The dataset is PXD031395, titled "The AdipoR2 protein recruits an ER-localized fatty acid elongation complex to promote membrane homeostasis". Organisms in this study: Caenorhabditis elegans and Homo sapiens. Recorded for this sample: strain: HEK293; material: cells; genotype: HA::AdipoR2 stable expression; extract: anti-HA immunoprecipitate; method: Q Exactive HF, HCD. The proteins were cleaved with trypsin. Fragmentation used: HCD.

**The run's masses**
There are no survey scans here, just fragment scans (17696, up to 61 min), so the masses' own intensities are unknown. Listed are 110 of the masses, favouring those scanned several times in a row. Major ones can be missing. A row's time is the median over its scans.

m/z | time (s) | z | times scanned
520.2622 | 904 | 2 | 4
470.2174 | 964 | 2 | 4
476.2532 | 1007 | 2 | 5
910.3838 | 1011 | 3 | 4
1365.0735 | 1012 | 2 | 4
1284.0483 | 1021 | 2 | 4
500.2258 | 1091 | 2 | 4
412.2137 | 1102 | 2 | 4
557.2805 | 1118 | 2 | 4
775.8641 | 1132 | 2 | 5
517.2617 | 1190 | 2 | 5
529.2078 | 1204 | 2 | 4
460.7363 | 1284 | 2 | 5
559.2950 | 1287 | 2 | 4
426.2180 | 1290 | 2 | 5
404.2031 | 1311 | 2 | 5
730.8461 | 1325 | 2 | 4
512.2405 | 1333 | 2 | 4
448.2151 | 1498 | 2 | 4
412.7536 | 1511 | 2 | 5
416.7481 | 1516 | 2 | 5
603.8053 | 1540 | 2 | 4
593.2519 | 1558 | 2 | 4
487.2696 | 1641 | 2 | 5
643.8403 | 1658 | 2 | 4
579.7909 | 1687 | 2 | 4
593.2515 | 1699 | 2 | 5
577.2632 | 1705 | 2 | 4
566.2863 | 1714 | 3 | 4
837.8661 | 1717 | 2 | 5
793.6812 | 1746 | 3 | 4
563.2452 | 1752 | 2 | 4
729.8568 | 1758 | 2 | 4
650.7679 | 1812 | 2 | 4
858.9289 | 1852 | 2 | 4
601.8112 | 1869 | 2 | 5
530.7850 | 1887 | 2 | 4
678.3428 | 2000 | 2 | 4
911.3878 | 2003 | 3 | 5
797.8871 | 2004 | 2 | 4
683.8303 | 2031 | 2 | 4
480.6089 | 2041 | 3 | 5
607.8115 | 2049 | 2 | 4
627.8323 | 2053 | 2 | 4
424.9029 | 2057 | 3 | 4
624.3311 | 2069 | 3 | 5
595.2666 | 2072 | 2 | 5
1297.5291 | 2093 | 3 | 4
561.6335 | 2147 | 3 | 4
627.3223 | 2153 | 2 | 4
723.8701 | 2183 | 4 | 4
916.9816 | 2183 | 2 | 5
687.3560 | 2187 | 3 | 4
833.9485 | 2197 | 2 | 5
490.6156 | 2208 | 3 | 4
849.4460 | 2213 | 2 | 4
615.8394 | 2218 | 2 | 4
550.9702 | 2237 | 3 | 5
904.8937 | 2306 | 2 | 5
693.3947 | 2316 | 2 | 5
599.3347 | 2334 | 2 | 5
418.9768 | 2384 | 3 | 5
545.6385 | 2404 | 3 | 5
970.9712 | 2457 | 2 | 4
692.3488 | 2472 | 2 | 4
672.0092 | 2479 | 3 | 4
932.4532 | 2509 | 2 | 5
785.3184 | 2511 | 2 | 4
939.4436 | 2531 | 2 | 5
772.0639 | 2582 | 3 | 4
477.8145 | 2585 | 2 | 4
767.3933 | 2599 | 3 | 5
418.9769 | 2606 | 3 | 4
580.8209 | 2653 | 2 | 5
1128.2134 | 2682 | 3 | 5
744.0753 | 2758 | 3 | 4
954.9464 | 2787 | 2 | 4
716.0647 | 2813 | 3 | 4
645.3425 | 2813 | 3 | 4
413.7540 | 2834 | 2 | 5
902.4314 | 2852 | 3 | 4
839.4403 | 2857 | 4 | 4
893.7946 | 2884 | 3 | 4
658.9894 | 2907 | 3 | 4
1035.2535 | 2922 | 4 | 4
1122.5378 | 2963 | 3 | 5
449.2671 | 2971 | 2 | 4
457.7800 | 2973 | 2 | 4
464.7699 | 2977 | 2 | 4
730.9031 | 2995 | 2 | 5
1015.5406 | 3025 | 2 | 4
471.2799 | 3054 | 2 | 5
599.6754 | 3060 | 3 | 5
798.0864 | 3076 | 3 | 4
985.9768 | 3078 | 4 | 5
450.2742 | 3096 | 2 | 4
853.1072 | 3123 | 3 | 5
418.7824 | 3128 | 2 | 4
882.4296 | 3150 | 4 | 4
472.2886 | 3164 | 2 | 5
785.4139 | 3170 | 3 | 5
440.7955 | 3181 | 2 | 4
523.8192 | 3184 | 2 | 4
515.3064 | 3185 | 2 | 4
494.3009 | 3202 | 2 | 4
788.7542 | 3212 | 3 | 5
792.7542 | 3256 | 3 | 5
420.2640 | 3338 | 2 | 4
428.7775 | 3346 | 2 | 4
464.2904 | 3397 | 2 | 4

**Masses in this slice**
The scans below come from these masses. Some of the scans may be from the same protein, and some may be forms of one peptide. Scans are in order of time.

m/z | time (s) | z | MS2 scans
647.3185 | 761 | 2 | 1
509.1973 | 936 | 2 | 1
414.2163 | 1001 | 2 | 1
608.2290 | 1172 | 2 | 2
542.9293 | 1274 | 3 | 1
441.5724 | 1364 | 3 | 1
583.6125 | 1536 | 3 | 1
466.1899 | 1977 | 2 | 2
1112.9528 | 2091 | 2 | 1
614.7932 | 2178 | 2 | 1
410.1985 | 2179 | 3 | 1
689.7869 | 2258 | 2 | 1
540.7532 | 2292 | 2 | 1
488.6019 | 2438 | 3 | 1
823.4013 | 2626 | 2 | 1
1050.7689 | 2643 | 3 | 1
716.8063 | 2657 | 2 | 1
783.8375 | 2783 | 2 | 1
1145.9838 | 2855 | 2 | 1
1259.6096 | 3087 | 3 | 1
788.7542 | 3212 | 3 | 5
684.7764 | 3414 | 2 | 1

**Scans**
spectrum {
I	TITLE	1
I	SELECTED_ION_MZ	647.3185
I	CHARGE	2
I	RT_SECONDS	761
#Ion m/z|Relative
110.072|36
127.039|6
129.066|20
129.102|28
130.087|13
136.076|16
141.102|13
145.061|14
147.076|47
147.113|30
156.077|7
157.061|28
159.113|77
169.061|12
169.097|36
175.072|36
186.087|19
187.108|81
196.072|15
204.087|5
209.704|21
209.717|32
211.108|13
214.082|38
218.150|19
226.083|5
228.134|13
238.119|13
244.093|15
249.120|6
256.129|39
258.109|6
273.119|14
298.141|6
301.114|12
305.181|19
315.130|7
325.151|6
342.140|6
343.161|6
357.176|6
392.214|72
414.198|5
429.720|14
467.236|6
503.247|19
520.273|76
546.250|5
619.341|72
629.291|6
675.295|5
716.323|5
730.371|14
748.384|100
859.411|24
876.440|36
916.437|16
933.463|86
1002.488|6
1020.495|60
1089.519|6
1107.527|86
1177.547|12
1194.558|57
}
Assignment: VSSSGQEVQSSAK, 99%
Peaks accounted for:
147.113: y1
218.150: y2
305.181: y3
392.214: y4
520.273: y5
619.341: y6
748.384: y7
876.440: y8
933.463: y9
467.236: y9^2
1020.495: y10
1107.527: y11
1194.558: y12
187.108: b2
546.250: b6
675.295: b7
129.102: y1-H2O
130.087: y1-NH3
503.247: y5-NH3
730.371: y7-H2O
859.411: y8-NH3
429.720: y8-H2O^2
916.437: y9-NH3
1002.488: y10-H2O
1089.519: y11-H2O
169.097: b2-H2O
256.129: b3-H2O
343.161: b4-H2O
159.113: a2
145.061: int. SG
147.076: int. SS-CO
157.061: int. SS-H2O
175.072: int. SS
186.087: int. GQ
228.134: int. VQ
258.109: int. QE
273.119: int. SGQ
315.130: int. GQE
357.176: int. QEV
414.198: int. GQEV

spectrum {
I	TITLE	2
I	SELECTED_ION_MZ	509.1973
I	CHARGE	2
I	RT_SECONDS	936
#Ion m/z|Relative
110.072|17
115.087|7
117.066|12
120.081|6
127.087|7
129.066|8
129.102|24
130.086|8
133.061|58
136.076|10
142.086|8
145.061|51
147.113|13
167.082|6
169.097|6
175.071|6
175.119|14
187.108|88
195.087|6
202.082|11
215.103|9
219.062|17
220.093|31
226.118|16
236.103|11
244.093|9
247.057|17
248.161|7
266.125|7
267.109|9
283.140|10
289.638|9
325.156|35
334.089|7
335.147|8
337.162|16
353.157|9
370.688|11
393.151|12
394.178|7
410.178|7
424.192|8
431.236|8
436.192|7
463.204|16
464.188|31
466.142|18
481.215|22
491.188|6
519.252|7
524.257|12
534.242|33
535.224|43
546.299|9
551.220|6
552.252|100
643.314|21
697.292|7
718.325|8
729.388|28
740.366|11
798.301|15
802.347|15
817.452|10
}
Assignment: QSHGAAPC[Methylthio]SGG, 99%
Peaks accounted for:
133.061: y2
220.093: y3
466.142: y5
353.157: b3
410.178: b4
481.215: b5
552.252: b6
325.156: b7^2
798.301: b8
202.082: y3-H2O
335.147: b3-H2O
393.151: b4-NH3
463.204: b5-H2O
464.188: b5-NH3
534.242: b6-H2O
535.224: b6-NH3
524.257: a6
117.066: int. SG-CO
129.066: int. GA
145.061: int. SG
169.097: int. AP
195.087: int. HG
219.062: int. PC[Methylthio]-CO
247.057: int. PC[Methylthio]
266.125: int. HGA
334.089: int. PC[Methylthio]S
337.162: int. HGAA
110.072: immonium H

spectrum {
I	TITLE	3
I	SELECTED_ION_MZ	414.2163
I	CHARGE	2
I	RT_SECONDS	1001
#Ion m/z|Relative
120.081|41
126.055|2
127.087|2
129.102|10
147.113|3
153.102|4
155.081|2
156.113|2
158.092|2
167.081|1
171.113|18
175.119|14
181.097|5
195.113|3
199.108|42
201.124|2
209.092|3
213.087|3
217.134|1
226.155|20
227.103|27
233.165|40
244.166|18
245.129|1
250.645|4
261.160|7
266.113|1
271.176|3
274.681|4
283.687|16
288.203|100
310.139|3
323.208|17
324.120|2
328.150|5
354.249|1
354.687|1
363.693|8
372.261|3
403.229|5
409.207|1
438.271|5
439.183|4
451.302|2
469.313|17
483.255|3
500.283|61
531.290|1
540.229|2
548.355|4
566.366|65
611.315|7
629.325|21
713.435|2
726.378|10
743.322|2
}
Assignment: TPEPDIR, 99%
Peaks accounted for:
175.119: y1
288.203: y2
403.229: y3
500.283: y4
250.645: y4^2
629.325: y5
726.378: y6
363.693: y6^2
199.108: b2
328.150: b3
540.229: b5
158.092: y1-NH3
271.176: y2-NH3
483.255: y4-NH3
611.315: y5-H2O
354.687: y6-H2O^2
181.097: b2-H2O
310.139: b3-H2O
171.113: a2
209.092: int. PE-H2O
213.087: int. PD
227.103: int. PE
439.183: int. PEPD

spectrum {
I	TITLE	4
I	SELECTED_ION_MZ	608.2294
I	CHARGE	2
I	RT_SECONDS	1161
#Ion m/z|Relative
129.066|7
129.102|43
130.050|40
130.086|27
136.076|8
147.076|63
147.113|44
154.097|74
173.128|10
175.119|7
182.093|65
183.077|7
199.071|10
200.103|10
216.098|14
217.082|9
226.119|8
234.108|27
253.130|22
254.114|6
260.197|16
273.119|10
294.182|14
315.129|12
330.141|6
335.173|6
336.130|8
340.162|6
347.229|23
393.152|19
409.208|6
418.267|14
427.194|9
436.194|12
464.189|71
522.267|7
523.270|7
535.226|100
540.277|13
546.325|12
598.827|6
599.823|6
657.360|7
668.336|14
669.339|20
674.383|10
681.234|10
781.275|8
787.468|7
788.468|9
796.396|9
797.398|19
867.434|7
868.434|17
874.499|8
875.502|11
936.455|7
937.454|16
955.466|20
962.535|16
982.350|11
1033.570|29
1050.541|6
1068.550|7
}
Assignment: [Gln->pyro-Glu]-QSHGAAPC[Methylthio]SGGSQ, 99%
Peaks accounted for:
147.076: y1
234.108: y2
681.234: y7
199.071: b2
336.130: b3
393.152: b4
464.189: b5
535.226: b6
781.275: b8
982.350: b11
129.066: y1-H2O
130.050: y1-NH3
216.098: y2-H2O
217.082: y2-NH3
273.119: y3-H2O
330.141: y4-H2O
436.194: a5
200.103: int. GAA

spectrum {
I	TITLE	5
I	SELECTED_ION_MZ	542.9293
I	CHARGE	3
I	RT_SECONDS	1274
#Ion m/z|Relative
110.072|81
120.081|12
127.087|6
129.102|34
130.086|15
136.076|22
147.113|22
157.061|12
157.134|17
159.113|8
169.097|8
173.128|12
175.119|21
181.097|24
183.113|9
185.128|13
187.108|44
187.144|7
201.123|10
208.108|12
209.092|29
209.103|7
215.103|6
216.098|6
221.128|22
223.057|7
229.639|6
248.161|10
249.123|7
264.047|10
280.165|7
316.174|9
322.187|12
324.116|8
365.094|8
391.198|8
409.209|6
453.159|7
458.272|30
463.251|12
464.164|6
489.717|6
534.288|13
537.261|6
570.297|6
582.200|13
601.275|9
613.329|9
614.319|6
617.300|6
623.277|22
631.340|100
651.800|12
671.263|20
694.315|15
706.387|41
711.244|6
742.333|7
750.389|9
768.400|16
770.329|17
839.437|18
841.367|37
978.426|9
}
Assignment: QPVTC[Methylthio]NVAHPATNTK, 99%
Peaks accounted for:
147.113: y1
248.161: y2
463.251: y4
534.288: y5
631.340: y6
316.174: y6^2
768.400: y7
839.437: y8
601.275: y11^2
651.800: y12^2
129.102: y1-H2O
130.086: y1-NH3
613.329: y6-H2O
614.319: y6-NH3
750.389: y7-H2O
208.108: b2-H2O
209.092: b2-NH3
409.209: b4-NH3
671.263: b6-H2O
770.329: b7-H2O
841.367: b8-H2O
978.426: b9-H2O
489.717: b9-H2O^2
169.097: int. PA
173.128: int. VT-CO
183.113: int. VT-H2O
201.123: int. VT
209.103: int. AH
216.098: int. TN
264.047: int. C[Methylthio]N
365.094: int. TC[Methylthio]N
464.164: int. VTC[Methylthio]N
110.072: immonium H

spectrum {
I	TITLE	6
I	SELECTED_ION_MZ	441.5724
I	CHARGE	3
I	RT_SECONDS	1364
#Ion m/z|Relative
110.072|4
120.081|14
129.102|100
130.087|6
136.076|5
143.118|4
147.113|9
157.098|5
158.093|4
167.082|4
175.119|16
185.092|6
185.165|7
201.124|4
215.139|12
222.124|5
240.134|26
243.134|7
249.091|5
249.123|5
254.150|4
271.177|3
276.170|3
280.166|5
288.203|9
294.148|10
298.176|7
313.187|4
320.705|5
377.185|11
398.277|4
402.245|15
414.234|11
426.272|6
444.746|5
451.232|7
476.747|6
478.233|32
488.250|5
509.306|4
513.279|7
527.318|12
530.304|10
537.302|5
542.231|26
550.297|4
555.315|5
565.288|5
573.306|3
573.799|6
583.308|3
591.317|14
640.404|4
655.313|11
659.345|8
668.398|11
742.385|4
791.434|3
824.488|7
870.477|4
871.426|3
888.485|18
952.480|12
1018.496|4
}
Assignment: IEKPSLLTM[Oxidation]M[Oxidation]K, 99%
Peaks accounted for:
147.113: y1
294.148: y2
542.231: y4
655.313: y5
952.480: y8
476.747: y8^2
243.134: b2
555.315: b5
668.398: b6
129.102: y1-H2O
130.087: y1-NH3
377.185: y3-CH4SO
478.233: y4-CH4SO
591.317: y5-CH4SO
791.434: y7-CH4SO
888.485: y8-CH4SO
444.746: y8-CH4SO^2
537.302: b5-H2O
215.139: a2
527.318: a5
640.404: a6
280.166: int. PSL-H2O
298.176: int. PSL
313.187: int. KPS
426.272: int. KPSL
659.345: int. PSLLTM[Oxidation]

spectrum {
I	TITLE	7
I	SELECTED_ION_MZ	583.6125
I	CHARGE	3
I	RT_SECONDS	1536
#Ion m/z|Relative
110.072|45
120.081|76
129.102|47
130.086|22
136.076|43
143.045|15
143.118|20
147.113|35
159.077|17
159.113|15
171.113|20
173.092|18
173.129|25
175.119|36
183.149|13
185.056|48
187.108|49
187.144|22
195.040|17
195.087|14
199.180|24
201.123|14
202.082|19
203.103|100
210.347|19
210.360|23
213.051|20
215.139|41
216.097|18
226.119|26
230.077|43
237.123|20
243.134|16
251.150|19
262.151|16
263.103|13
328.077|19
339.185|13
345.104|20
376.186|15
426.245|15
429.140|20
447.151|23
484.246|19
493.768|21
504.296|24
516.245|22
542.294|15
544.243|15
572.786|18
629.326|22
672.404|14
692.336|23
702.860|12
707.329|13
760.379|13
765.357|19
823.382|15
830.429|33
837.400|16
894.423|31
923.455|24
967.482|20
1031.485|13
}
Assignment: DNDFLLHGHRPPM[Oxidation]PS, 80% / DNDFLLHGHRP[Oxidation]PMPS, 5% / DNDFLLHGHRPP[Oxidation]MPS, 5%
Too few site-determining ions to place the modification firmly.
Peaks accounted for (top candidate):
203.103: y2
544.243: y5
837.400: y7
894.423: y8
1031.485: y9
516.245: y9^2
572.786: y10^2
629.326: y11^2
702.860: y12^2
760.379: y13^2
230.077: b2
345.104: b3
830.429: y8-CH4SO
967.482: y9-CH4SO
484.246: y9-CH4SO^2
213.051: b2-NH3
328.077: b3-NH3
765.357: b13-NH3^2
202.082: a2
376.186: int. DFL
110.072: immonium H
120.081: immonium F

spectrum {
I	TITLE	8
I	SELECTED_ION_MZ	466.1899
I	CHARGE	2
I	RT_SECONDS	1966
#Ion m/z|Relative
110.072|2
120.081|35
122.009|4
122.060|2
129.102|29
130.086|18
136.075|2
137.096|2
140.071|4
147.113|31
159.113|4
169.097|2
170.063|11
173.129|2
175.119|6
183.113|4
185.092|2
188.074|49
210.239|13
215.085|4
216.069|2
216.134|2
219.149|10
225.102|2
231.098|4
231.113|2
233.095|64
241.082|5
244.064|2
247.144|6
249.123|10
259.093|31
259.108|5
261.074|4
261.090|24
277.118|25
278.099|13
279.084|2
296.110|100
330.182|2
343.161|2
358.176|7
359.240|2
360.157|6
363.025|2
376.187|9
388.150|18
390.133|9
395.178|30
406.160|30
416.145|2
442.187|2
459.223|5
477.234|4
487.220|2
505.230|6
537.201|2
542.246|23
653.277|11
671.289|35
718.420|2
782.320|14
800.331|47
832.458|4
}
Assignment: MEEFVC[Methylthio]K, 99%
Peaks accounted for:
147.113: y1
296.110: y2
395.178: y3
542.246: y4
671.289: y5
800.331: y6
261.090: b2
390.133: b3
537.201: b4
129.102: y1-H2O
130.086: y1-NH3
278.099: y2-H2O
279.084: y2-NH3
653.277: y5-H2O
782.320: y6-H2O
233.095: a2
219.149: int. FV-CO
231.098: int. EE-CO
241.082: int. EE-H2O
247.144: int. FV
249.123: int. EF-CO
259.093: int. EE
259.108: int. EF-H2O
277.118: int. EF
358.176: int. EFV-H2O
376.187: int. EFV
388.150: int. EEF-H2O
406.160: int. EEF
505.230: int. EEFV
120.081: immonium F

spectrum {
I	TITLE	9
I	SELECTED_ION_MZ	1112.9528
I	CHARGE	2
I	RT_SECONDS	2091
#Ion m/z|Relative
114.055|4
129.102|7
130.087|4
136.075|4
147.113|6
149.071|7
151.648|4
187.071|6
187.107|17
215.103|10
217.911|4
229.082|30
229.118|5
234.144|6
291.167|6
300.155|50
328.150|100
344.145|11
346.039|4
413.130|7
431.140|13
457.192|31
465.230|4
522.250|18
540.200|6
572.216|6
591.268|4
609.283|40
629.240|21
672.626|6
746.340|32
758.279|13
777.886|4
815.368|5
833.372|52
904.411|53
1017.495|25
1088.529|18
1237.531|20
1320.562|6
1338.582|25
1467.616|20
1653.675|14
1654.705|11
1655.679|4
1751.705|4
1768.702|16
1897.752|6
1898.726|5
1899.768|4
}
Assignment: [Acetyl]-ADVEDGEETC[Methylthio]ALASHSGSSGSK, 99%
Peaks accounted for:
147.113: y1
234.144: y2
291.167: y3
465.230: y5
522.250: y6
609.283: y7
746.340: y8
833.372: y9
904.411: y10
1017.495: y11
1088.529: y12
1237.531: y13
1338.582: y14
1467.616: y15
1653.675: y17
1768.702: y18
1897.752: y19
114.055: b1
229.082: b2
328.150: b3
457.192: b4
572.216: b5
629.240: b6
758.279: b7
129.102: y1-H2O
130.087: y1-NH3
591.268: y7-H2O
815.368: y9-H2O
1320.562: y14-H2O
300.155: a3
187.071: int. GE
187.107: int. DV-CO
215.103: int. DV
229.118: int. VE
344.145: int. DVE
431.140: int. EDGE

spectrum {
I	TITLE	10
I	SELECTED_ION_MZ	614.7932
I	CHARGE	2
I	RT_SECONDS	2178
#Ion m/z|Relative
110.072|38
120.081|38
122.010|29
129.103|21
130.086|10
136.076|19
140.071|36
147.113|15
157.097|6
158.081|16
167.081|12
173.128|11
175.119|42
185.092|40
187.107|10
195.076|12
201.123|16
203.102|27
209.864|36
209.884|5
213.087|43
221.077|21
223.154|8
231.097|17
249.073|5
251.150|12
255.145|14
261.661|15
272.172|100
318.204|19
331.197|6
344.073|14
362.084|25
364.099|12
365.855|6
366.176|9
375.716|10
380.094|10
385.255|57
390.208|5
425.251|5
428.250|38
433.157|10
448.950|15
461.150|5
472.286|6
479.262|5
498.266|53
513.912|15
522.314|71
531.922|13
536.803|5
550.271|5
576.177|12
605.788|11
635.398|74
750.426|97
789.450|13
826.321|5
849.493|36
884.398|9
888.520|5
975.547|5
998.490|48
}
Assignment: ETC[Methylthio]VDLHLPR, 99%
Peaks accounted for:
175.119: y1
272.172: y2
385.255: y3
522.314: y4
635.398: y5
318.204: y5^2
750.426: y6
375.716: y6^2
849.493: y7
425.251: y7^2
998.490: y8
550.271: y9^2
231.097: b2
380.094: b3
255.145: y2-NH3
213.087: b2-H2O
362.084: b3-H2O
461.150: b4-H2O
576.177: b5-H2O
826.321: b7-H2O
203.102: a2
605.788: parent-H2O^2
221.077: int. C[Methylthio]V-CO
223.154: int. LH-CO
249.073: int. C[Methylthio]V
251.150: int. LH
364.099: int. C[Methylthio]VD
366.176: int. DLH
479.262: int. DLHL
110.072: immonium H

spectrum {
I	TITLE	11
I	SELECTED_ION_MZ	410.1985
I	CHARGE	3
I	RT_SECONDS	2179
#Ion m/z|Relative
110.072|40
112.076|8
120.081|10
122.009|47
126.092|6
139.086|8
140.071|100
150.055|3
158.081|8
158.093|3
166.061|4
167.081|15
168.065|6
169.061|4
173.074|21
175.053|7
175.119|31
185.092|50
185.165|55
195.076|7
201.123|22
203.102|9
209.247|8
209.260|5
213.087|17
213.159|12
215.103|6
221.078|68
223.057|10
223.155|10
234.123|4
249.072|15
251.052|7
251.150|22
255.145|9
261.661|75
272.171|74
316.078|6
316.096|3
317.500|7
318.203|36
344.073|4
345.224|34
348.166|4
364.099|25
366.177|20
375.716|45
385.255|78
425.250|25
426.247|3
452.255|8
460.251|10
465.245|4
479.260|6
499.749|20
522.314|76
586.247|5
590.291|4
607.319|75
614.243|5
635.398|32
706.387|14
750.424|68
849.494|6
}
Same neutral mass as scan 10, in a different charge state and at about the same time. Shared peaks include that scan's y3, y4, y5, y5^2, y6, y6^2, y7 and y7^2.
Assignment: ETC[Methylthio]VDLHLPR, 99%
Peaks accounted for:
175.119: y1
272.171: y2
385.255: y3
522.314: y4
261.661: y4^2
635.398: y5
318.203: y5^2
750.424: y6
375.716: y6^2
849.494: y7
425.250: y7^2
499.749: y8^2
158.093: y1-NH3
255.145: y2-NH3
213.087: b2-H2O
203.102: a2
215.103: int. VD
221.078: int. C[Methylthio]V-CO
223.057: int. TC[Methylthio]-CO
223.155: int. LH-CO
249.072: int. C[Methylthio]V
251.052: int. TC[Methylthio]
251.150: int. LH
364.099: int. C[Methylthio]VD
366.177: int. DLH
465.245: int. VDLH
479.260: int. DLHL
110.072: immonium H

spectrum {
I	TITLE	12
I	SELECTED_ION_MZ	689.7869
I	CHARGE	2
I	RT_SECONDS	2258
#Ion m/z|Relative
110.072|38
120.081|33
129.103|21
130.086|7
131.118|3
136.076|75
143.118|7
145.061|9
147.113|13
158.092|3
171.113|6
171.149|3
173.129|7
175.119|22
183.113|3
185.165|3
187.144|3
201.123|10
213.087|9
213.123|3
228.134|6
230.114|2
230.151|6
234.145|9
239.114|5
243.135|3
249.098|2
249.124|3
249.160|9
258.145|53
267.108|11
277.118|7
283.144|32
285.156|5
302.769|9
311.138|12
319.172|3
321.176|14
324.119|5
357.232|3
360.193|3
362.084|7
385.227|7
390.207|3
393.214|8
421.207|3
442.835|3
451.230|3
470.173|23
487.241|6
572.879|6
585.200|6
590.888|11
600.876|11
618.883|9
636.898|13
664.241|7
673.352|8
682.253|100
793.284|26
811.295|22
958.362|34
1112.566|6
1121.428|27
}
Assignment: SGIYFEPDC[Methylthio]SSK, 99%
Peaks accounted for:
147.113: y1
234.145: y2
321.176: y3
470.173: y4
585.200: y5
682.253: y6
811.295: y7
958.362: y8
1121.428: y9
145.061: b2
258.145: b3
421.207: b4
129.103: y1-H2O
130.086: y1-NH3
664.241: y6-H2O
793.284: y7-H2O
230.151: a3
393.214: a4
143.118: int. GI-CO
171.113: int. GI
213.087: int. PD
249.124: int. FE-CO
277.118: int. FE
283.144: int. YF-CO
311.138: int. YF
362.084: int. PDC[Methylthio]
120.081: immonium F
136.076: immonium Y

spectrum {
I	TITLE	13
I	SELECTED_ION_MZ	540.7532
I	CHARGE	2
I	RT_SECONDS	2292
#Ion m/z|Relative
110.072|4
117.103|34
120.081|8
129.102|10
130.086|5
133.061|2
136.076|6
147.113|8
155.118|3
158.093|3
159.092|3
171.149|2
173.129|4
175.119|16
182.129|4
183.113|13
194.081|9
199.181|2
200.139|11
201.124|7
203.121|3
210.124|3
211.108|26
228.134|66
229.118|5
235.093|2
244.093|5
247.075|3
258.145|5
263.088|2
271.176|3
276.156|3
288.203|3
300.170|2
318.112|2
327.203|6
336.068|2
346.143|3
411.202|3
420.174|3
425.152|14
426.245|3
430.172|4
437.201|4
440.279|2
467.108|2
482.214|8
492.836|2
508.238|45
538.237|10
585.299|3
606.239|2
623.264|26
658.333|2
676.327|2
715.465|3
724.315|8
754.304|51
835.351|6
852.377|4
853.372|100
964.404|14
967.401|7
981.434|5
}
Assignment: VQVMDAC[Methylthio]LR, 99%
Peaks accounted for:
175.119: y1
288.203: y2
437.201: y3
508.238: y4
623.264: y5
754.304: y6
853.372: y7
981.434: y8
228.134: b2
327.203: b3
158.093: y1-NH3
271.176: y2-NH3
420.174: y3-NH3
606.239: y5-NH3
964.404: y8-NH3
482.214: y8-H2O^2
210.124: b2-H2O
211.108: b2-NH3
200.139: a2
235.093: int. C[Methylthio]L-CO
247.075: int. MD
263.088: int. C[Methylthio]L
318.112: int. MDA
336.068: int. DAC[Methylthio]
346.143: int. VMD
467.108: int. MDAC[Methylthio]
Another precursor seems to contribute: LDQWLC[Methylthio]EK [z=2] - y1 147.113, b2 229.118, y2 276.156, y3 425.152, y4 538.237, y5 724.315, y6 852.377, y7 967.401

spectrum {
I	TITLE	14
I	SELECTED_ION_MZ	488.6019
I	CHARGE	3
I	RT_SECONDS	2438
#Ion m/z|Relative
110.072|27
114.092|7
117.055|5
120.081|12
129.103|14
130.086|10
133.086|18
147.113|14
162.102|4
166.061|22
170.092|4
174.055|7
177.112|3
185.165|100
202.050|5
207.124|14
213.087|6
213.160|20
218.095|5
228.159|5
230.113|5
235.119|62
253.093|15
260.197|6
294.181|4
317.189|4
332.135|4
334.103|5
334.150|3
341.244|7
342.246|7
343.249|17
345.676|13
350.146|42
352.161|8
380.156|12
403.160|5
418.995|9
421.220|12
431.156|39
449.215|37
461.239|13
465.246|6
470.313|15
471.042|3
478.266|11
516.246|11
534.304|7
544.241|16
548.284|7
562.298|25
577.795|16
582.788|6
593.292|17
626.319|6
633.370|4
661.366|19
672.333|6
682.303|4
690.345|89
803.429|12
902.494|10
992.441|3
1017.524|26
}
Assignment: VIPHDVLPDW[Dioxidation]LK, 90%
Peaks accounted for:
147.113: y1
260.197: y2
478.266: y3
593.292: y4
690.345: y5
345.676: y5^2
803.429: y6
902.494: y7
1017.524: y8
577.795: y9^2
626.319: y10^2
213.160: b2
562.298: b5
661.366: b6
129.103: y1-H2O
130.086: y1-NH3
461.239: y3-NH3
672.333: y5-H2O
185.165: a2
534.304: a5
633.370: a6
207.124: int. PH-CO
213.087: int. PD
235.119: int. PH
253.093: int. HD
334.103: int. DW[Dioxidation]
350.146: int. PHD
352.161: int. HDV
431.156: int. PDW[Dioxidation]
449.215: int. PHDV
465.246: int. HDVL
544.241: int. LPDW[Dioxidation]
110.072: immonium H

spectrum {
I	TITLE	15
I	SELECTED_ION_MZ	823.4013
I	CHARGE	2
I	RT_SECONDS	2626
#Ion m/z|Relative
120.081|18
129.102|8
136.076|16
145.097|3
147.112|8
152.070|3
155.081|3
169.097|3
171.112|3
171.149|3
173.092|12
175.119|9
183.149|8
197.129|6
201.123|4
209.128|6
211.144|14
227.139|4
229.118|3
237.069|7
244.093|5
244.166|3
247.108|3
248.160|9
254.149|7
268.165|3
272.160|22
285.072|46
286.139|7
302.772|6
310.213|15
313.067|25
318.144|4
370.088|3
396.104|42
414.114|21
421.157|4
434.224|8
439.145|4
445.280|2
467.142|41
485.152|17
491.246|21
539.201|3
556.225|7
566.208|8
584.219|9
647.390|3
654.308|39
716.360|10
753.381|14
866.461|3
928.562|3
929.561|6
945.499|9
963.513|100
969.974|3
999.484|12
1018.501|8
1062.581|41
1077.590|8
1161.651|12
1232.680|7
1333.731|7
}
Assignment: C[Methylthio]YTAVVPLVYGGETK, 99%
Peaks accounted for:
147.112: y1
248.160: y2
434.224: y4
491.246: y5
654.308: y6
753.381: y7
866.461: y8
963.513: y9
1062.581: y10
1161.651: y11
1232.680: y12
1333.731: y13
313.067: b2
414.114: b3
485.152: b4
584.219: b5
129.102: y1-H2O
945.499: y9-H2O
396.104: b3-H2O
467.142: b4-H2O
566.208: b5-H2O
285.072: a2
556.225: a5
145.097: int. TA-CO
155.081: int. TA-H2O
171.112: int. AV
173.092: int. TA
183.149: int. PL-CO
197.129: int. VP
211.144: int. PL
244.093: int. GGE
254.149: int. TAV-H2O
272.160: int. TAV
310.213: int. VPL
136.076: immonium Y

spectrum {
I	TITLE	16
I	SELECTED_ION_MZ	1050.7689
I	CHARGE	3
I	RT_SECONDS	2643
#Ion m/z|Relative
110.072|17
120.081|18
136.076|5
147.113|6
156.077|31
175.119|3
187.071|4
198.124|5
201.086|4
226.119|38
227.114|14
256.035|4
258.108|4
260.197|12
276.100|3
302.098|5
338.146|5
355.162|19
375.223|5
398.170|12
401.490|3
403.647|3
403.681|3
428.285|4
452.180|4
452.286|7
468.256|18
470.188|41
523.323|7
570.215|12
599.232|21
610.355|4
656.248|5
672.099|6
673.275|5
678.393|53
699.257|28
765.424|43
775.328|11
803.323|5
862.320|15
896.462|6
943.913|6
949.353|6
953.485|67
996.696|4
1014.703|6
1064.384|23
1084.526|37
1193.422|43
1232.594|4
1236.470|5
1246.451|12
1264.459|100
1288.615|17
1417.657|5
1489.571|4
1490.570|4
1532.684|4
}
Assignment: SSEEHEYSDEAPQEDEGFMGMSPLLQAH, 99%
Peaks accounted for:
156.077: y1
227.114: y2
468.256: y4
678.393: y6
765.424: y7
896.462: y8
953.485: y9
1084.526: y10
1288.615: y12
1417.657: y13
1532.684: y14
570.215: b5
699.257: b6
862.320: b7
949.353: b8
1064.384: b9
1193.422: b10
1264.459: b11
1489.571: b13
338.146: y3-NH3
226.119: y4-NH3^2
1246.451: b11-H2O
1236.470: a11
187.071: int. EG
201.086: int. EA
258.108: int. QE
276.100: int. GMS
302.098: int. DEG
355.162: int. PQE
452.286: int. PLLQ
470.188: int. PQED
523.323: int. PLLQA
599.232: int. PQEDE
656.248: int. PQEDEG
110.072: immonium H
120.081: immonium F
136.076: immonium Y
1490.570: b13+i

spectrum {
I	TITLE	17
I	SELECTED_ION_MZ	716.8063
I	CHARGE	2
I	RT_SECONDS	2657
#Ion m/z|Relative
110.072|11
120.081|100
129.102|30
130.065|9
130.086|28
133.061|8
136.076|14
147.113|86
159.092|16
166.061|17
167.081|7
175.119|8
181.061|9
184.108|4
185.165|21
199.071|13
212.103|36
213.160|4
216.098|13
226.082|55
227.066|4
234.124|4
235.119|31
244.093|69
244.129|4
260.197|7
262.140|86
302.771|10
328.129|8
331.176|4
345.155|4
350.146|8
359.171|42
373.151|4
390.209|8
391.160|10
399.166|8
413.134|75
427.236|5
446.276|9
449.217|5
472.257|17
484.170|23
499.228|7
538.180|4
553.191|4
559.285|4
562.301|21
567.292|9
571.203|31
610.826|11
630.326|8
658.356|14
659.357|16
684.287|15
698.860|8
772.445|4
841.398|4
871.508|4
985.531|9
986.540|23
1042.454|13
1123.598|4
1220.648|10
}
Assignment: ENFPNFLSAC[Trioxidation]DK, 90%
Peaks accounted for:
147.113: y1
262.140: y2
413.134: y3
484.170: y4
571.203: y5
684.287: y6
1042.454: y9
244.093: b2
391.160: b3
129.102: y1-H2O
130.086: y1-NH3
244.129: y2-H2O
553.191: y5-H2O
226.082: b2-H2O
227.066: b2-NH3
373.151: b3-H2O
216.098: a2
184.108: int. PN-CO
212.103: int. PN
359.171: int. NFP
472.257: int. PNFL
559.285: int. PNFLS
630.326: int. PNFLSA
120.081: immonium F

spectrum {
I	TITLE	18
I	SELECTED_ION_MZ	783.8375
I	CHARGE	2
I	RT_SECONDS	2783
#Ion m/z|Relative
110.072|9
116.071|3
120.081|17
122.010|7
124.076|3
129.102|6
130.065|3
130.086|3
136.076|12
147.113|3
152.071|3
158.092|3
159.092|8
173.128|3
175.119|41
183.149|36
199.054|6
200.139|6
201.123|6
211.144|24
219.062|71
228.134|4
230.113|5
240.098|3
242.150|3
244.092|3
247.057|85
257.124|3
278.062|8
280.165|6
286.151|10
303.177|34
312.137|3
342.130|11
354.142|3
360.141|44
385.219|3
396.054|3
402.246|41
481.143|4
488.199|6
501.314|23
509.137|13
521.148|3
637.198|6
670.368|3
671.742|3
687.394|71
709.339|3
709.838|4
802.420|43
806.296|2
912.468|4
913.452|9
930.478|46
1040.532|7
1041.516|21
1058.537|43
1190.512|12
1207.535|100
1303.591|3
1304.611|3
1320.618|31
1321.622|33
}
Assignment: C[Methylthio]PLC[Methylthio]QQDWVVQR, 99%
Peaks accounted for:
175.119: y1
303.177: y2
402.246: y3
501.314: y4
687.394: y5
802.420: y6
930.478: y7
1058.537: y8
1207.535: y9
1320.618: y10
709.339: y11^2
247.057: b2
360.141: b3
509.137: b4
637.198: b5
158.092: y1-NH3
286.151: y2-NH3
385.219: y3-NH3
670.368: y5-NH3
912.468: y7-H2O
913.452: y7-NH3
1040.532: y8-H2O
1041.516: y8-NH3
1190.512: y9-NH3
1303.591: y10-NH3
342.130: b3-H2O
122.010: a1
219.062: a2
481.143: a4
183.149: int. PL-CO
200.139: int. VQ-CO
211.144: int. PL
228.134: int. VQ
244.092: int. QD
257.124: int. QQ
278.062: int. C[Methylthio]Q
488.199: int. PLC[Methylthio]Q
521.148: int. C[Methylthio]QQD
159.092: immonium W
709.838: y11^2+i
1321.622: y10+i

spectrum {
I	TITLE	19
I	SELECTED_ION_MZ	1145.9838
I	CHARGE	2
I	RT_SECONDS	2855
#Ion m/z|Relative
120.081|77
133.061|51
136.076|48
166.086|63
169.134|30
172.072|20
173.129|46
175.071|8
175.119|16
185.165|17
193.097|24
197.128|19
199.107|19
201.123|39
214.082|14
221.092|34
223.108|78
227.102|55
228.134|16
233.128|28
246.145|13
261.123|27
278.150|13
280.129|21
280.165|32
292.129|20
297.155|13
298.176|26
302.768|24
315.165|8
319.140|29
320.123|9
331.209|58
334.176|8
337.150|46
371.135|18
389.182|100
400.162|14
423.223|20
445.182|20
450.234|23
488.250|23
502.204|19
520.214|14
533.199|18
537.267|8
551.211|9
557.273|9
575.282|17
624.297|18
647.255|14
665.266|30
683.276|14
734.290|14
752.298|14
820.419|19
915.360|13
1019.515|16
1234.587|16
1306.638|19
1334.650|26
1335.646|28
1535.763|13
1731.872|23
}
Assignment: GGGGSFGYSYGGGSGGGFSASSLGGGF, 90%
Peaks accounted for:
166.086: y1
223.108: y2
280.129: y3
337.150: y4
450.234: y5
537.267: y6
624.297: y7
172.072: b3
520.214: b7
683.276: b8
319.140: y4-H2O
445.182: b6-H2O
502.204: b7-H2O
665.266: b8-H2O
752.298: b9-H2O
915.360: b10-H2O
228.134: int. LGG
292.129: int. GSF
315.165: int. SLGG
120.081: immonium F
136.076: immonium Y

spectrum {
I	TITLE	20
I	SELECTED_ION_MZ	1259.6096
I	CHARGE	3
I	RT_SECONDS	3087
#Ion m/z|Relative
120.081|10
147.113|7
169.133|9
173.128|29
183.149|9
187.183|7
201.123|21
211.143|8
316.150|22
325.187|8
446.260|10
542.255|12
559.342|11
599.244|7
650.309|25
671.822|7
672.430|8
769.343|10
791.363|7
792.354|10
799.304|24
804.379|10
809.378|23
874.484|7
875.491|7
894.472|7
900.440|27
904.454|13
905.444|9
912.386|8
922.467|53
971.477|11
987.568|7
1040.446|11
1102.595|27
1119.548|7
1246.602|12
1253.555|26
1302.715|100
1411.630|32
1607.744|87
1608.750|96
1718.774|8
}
Assignment: YFSSNPIIPSQSAASSAIAFQPVGTGGVQLC[Methylthio]GGGSTGSK at M+2, 90%
Peaks accounted for:
147.113: y1
650.309: y8
799.304: y9
912.386: y10
1040.446: y11
1253.555: y14
1411.630: y16
1607.744: y18
804.379: y18^2
599.244: b5
809.378: b7
922.467: b8
1718.774: y19-NH3
791.363: b7-H2O
792.354: b7-NH3
904.454: b8-H2O
905.444: b8-NH3
894.472: a8
183.149: int. PI-CO
211.143: int. PI
325.187: int. NPI
542.255: int. PSQSAA
120.081: immonium F
1608.750: y18+i

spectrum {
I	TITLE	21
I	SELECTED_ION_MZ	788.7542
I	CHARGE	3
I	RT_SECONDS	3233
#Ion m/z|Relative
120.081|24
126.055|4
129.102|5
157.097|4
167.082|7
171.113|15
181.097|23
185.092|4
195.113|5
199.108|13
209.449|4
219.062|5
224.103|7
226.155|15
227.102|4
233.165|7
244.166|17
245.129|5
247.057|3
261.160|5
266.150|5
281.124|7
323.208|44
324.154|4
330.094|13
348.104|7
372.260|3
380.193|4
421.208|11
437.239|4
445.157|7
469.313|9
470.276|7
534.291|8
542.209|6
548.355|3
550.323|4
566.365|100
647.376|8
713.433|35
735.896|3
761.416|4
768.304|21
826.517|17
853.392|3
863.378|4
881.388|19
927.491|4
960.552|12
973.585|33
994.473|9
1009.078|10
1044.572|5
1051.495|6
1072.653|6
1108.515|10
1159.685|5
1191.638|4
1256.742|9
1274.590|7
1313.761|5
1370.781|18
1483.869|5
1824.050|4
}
Assignment: PTC[Methylthio]PPPELLGGPSVFIFPPKPK, 99%
Peaks accounted for:
244.166: y2
372.260: y3
469.313: y4
566.365: y5
713.433: y6
826.517: y7
973.585: y8
1072.653: y9
1159.685: y10
1256.742: y11
1313.761: y12
1370.781: y13
1483.869: y14
960.552: y18^2
1009.078: y19^2
199.108: b2
348.104: b3
445.157: b4
542.209: b5
768.304: b7
881.388: b8
994.473: b9
1051.495: b10
1108.515: b11
129.102: y1-H2O
226.155: y2-H2O
181.097: b2-H2O
330.094: b3-H2O
863.378: b8-H2O
1274.590: b13-H2O
171.113: a2
853.392: a8
157.097: int. PS-CO
167.082: int. PS-H2O
185.092: int. PS
195.113: int. PP
219.062: int. C[Methylthio]P-CO
227.102: int. PE
233.165: int. FI-CO
245.129: int. FP
247.057: int. C[Methylthio]P
261.160: int. FI
323.208: int. PPK
324.154: int. PPE
421.208: int. PPPE
437.239: int. PPEL
470.276: int. FPPK
534.291: int. PPPEL
550.323: int. PPELL
647.376: int. PPPELL
120.081: immonium F

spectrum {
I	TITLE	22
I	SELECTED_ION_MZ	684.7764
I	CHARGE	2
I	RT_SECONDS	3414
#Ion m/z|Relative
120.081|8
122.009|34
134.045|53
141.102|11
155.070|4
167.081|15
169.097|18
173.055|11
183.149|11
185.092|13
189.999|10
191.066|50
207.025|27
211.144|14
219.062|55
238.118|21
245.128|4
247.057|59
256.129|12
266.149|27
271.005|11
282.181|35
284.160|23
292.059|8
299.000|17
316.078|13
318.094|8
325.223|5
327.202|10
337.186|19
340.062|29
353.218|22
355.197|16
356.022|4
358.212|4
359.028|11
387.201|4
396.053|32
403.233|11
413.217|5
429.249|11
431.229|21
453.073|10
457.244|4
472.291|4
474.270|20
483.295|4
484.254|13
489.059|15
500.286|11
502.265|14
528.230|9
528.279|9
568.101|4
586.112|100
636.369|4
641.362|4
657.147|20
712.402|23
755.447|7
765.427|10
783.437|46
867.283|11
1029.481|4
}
Assignment: APSVFPLAPC[Methylthio]C[Methylthio]GD, 99%
Peaks accounted for:
134.045: y1
191.066: y2
340.062: y3
489.059: y4
586.112: y5
657.147: y6
867.283: y8
169.097: b2
256.129: b3
355.197: b4
502.265: b5
712.402: b7
783.437: b8
1029.481: b10
173.055: y2-H2O
568.101: y5-H2O
238.118: b3-H2O
337.186: b4-H2O
484.254: b5-H2O
765.427: b8-H2O
141.102: a2
327.202: a4
474.270: a5
755.447: a8
167.081: int. PS-H2O
183.149: int. PL-CO
185.092: int. PS
207.025: int. C[Methylthio]G
211.144: int. PL
219.062: int. PC[Methylthio]-CO
245.128: int. FP
247.057: int. PC[Methylthio]
266.149: int. PSV-H2O
271.005: int. C[Methylthio]C[Methylthio]-CO
282.181: int. PLA
284.160: int. PSV
299.000: int. C[Methylthio]C[Methylthio]
318.094: int. APC[Methylthio]
356.022: int. C[Methylthio]C[Methylthio]G
358.212: int. FPL
396.053: int. PC[Methylthio]C[Methylthio]
429.249: int. FPLA
431.229: int. PSVF
453.073: int. PC[Methylthio]C[Methylthio]G
528.230: int. PLAPC[Methylthio]
528.279: int. PSVFP
641.362: int. PSVFPL
120.081: immonium F

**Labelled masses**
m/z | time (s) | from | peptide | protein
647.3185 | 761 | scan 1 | VSSSGQEVQSSAK | KRT9 (or a close relative), a contaminant
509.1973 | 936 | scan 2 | QSHGAAPC[Methylthio]SGG | S100A7 (or a close relative)
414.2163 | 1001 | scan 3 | TPEPDIR | ADIPOR2
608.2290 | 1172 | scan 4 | [Gln->pyro-Glu]-QSHGAAPC[Methylthio]SGGSQ | S100A7 (or a close relative)
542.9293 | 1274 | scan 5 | QPVTC[Methylthio]NVAHPATNTK | -
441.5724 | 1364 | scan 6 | IEKPSLLTM[Oxidation]M[Oxidation]K | S100A7 (or a close relative)
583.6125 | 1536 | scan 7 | DNDFLLHGHRPPM[Oxidation]PS (site uncertain) | ADIPOR2
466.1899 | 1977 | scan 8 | MEEFVC[Methylthio]K | ADIPOR2
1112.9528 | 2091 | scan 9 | [Acetyl]-ADVEDGEETC[Methylthio]ALASHSGSSGSK | RNF7
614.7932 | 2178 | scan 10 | ETC[Methylthio]VDLHLPR | SERPINB4
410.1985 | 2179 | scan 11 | ETC[Methylthio]VDLHLPR | SERPINB4
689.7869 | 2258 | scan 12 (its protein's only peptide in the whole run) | SGIYFEPDC[Methylthio]SSK | CTSV (rests on one peptide)
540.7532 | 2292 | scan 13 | VQVMDAC[Methylthio]LR | RNF7
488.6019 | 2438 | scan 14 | VIPHDVLPDW[Dioxidation]LK | ADIPOR2
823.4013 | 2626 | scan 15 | C[Methylthio]YTAVVPLVYGGETK | JCHAIN
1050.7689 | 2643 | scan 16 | SSEEHEYSDEAPQEDEGFMGMSPLLQAH | ADIPOR2
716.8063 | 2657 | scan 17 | ENFPNFLSAC[Trioxidation]DK | S100A7 (or a close relative)
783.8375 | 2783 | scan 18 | C[Methylthio]PLC[Methylthio]QQDWVVQR | RNF7
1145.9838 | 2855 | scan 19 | GGGGSFGYSYGGGSGGGFSASSLGGGF | KRT9 (or a close relative), a contaminant
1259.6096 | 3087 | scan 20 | YFSSNPIIPSQSAASSAIAFQPVGTGGVQLC[Methylthio]GGGSTGSK at M+2 | CDSN, a contaminant
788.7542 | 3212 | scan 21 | PTC[Methylthio]PPPELLGGPSVFIFPPKPK | -
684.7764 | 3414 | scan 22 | APSVFPLAPC[Methylthio]C[Methylthio]GD | -

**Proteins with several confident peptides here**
- Scans 1 and 19: 2 peptides of Keratin, type I cytoskeletal 9 (KRT9, P35527), a common contaminant. These scans cover residues 64-90 and 356-368 of its 623 residues.
- Scans 2, 4, 6 and 17: 4 peptides of Protein S100-A7 (S100A7, P31151). These scans cover residues 27-49 and 89-101 of its 101 residues. Each could also come from a close relative.
- Scans 3, 7, 8, 14 and 16: 5 peptides of Adiponectin receptor protein 2 (ADIPOR2, Q86V24). These scans cover residues 14-20, 58-85, 91-97 and 105-131 of its 386 residues.
- Scans 9, 13 and 18: 3 peptides of RING-box protein 2 (RNF7, Q9UBF6). These scans cover residues 2-23, 55-63 and 99-110 of its 113 residues.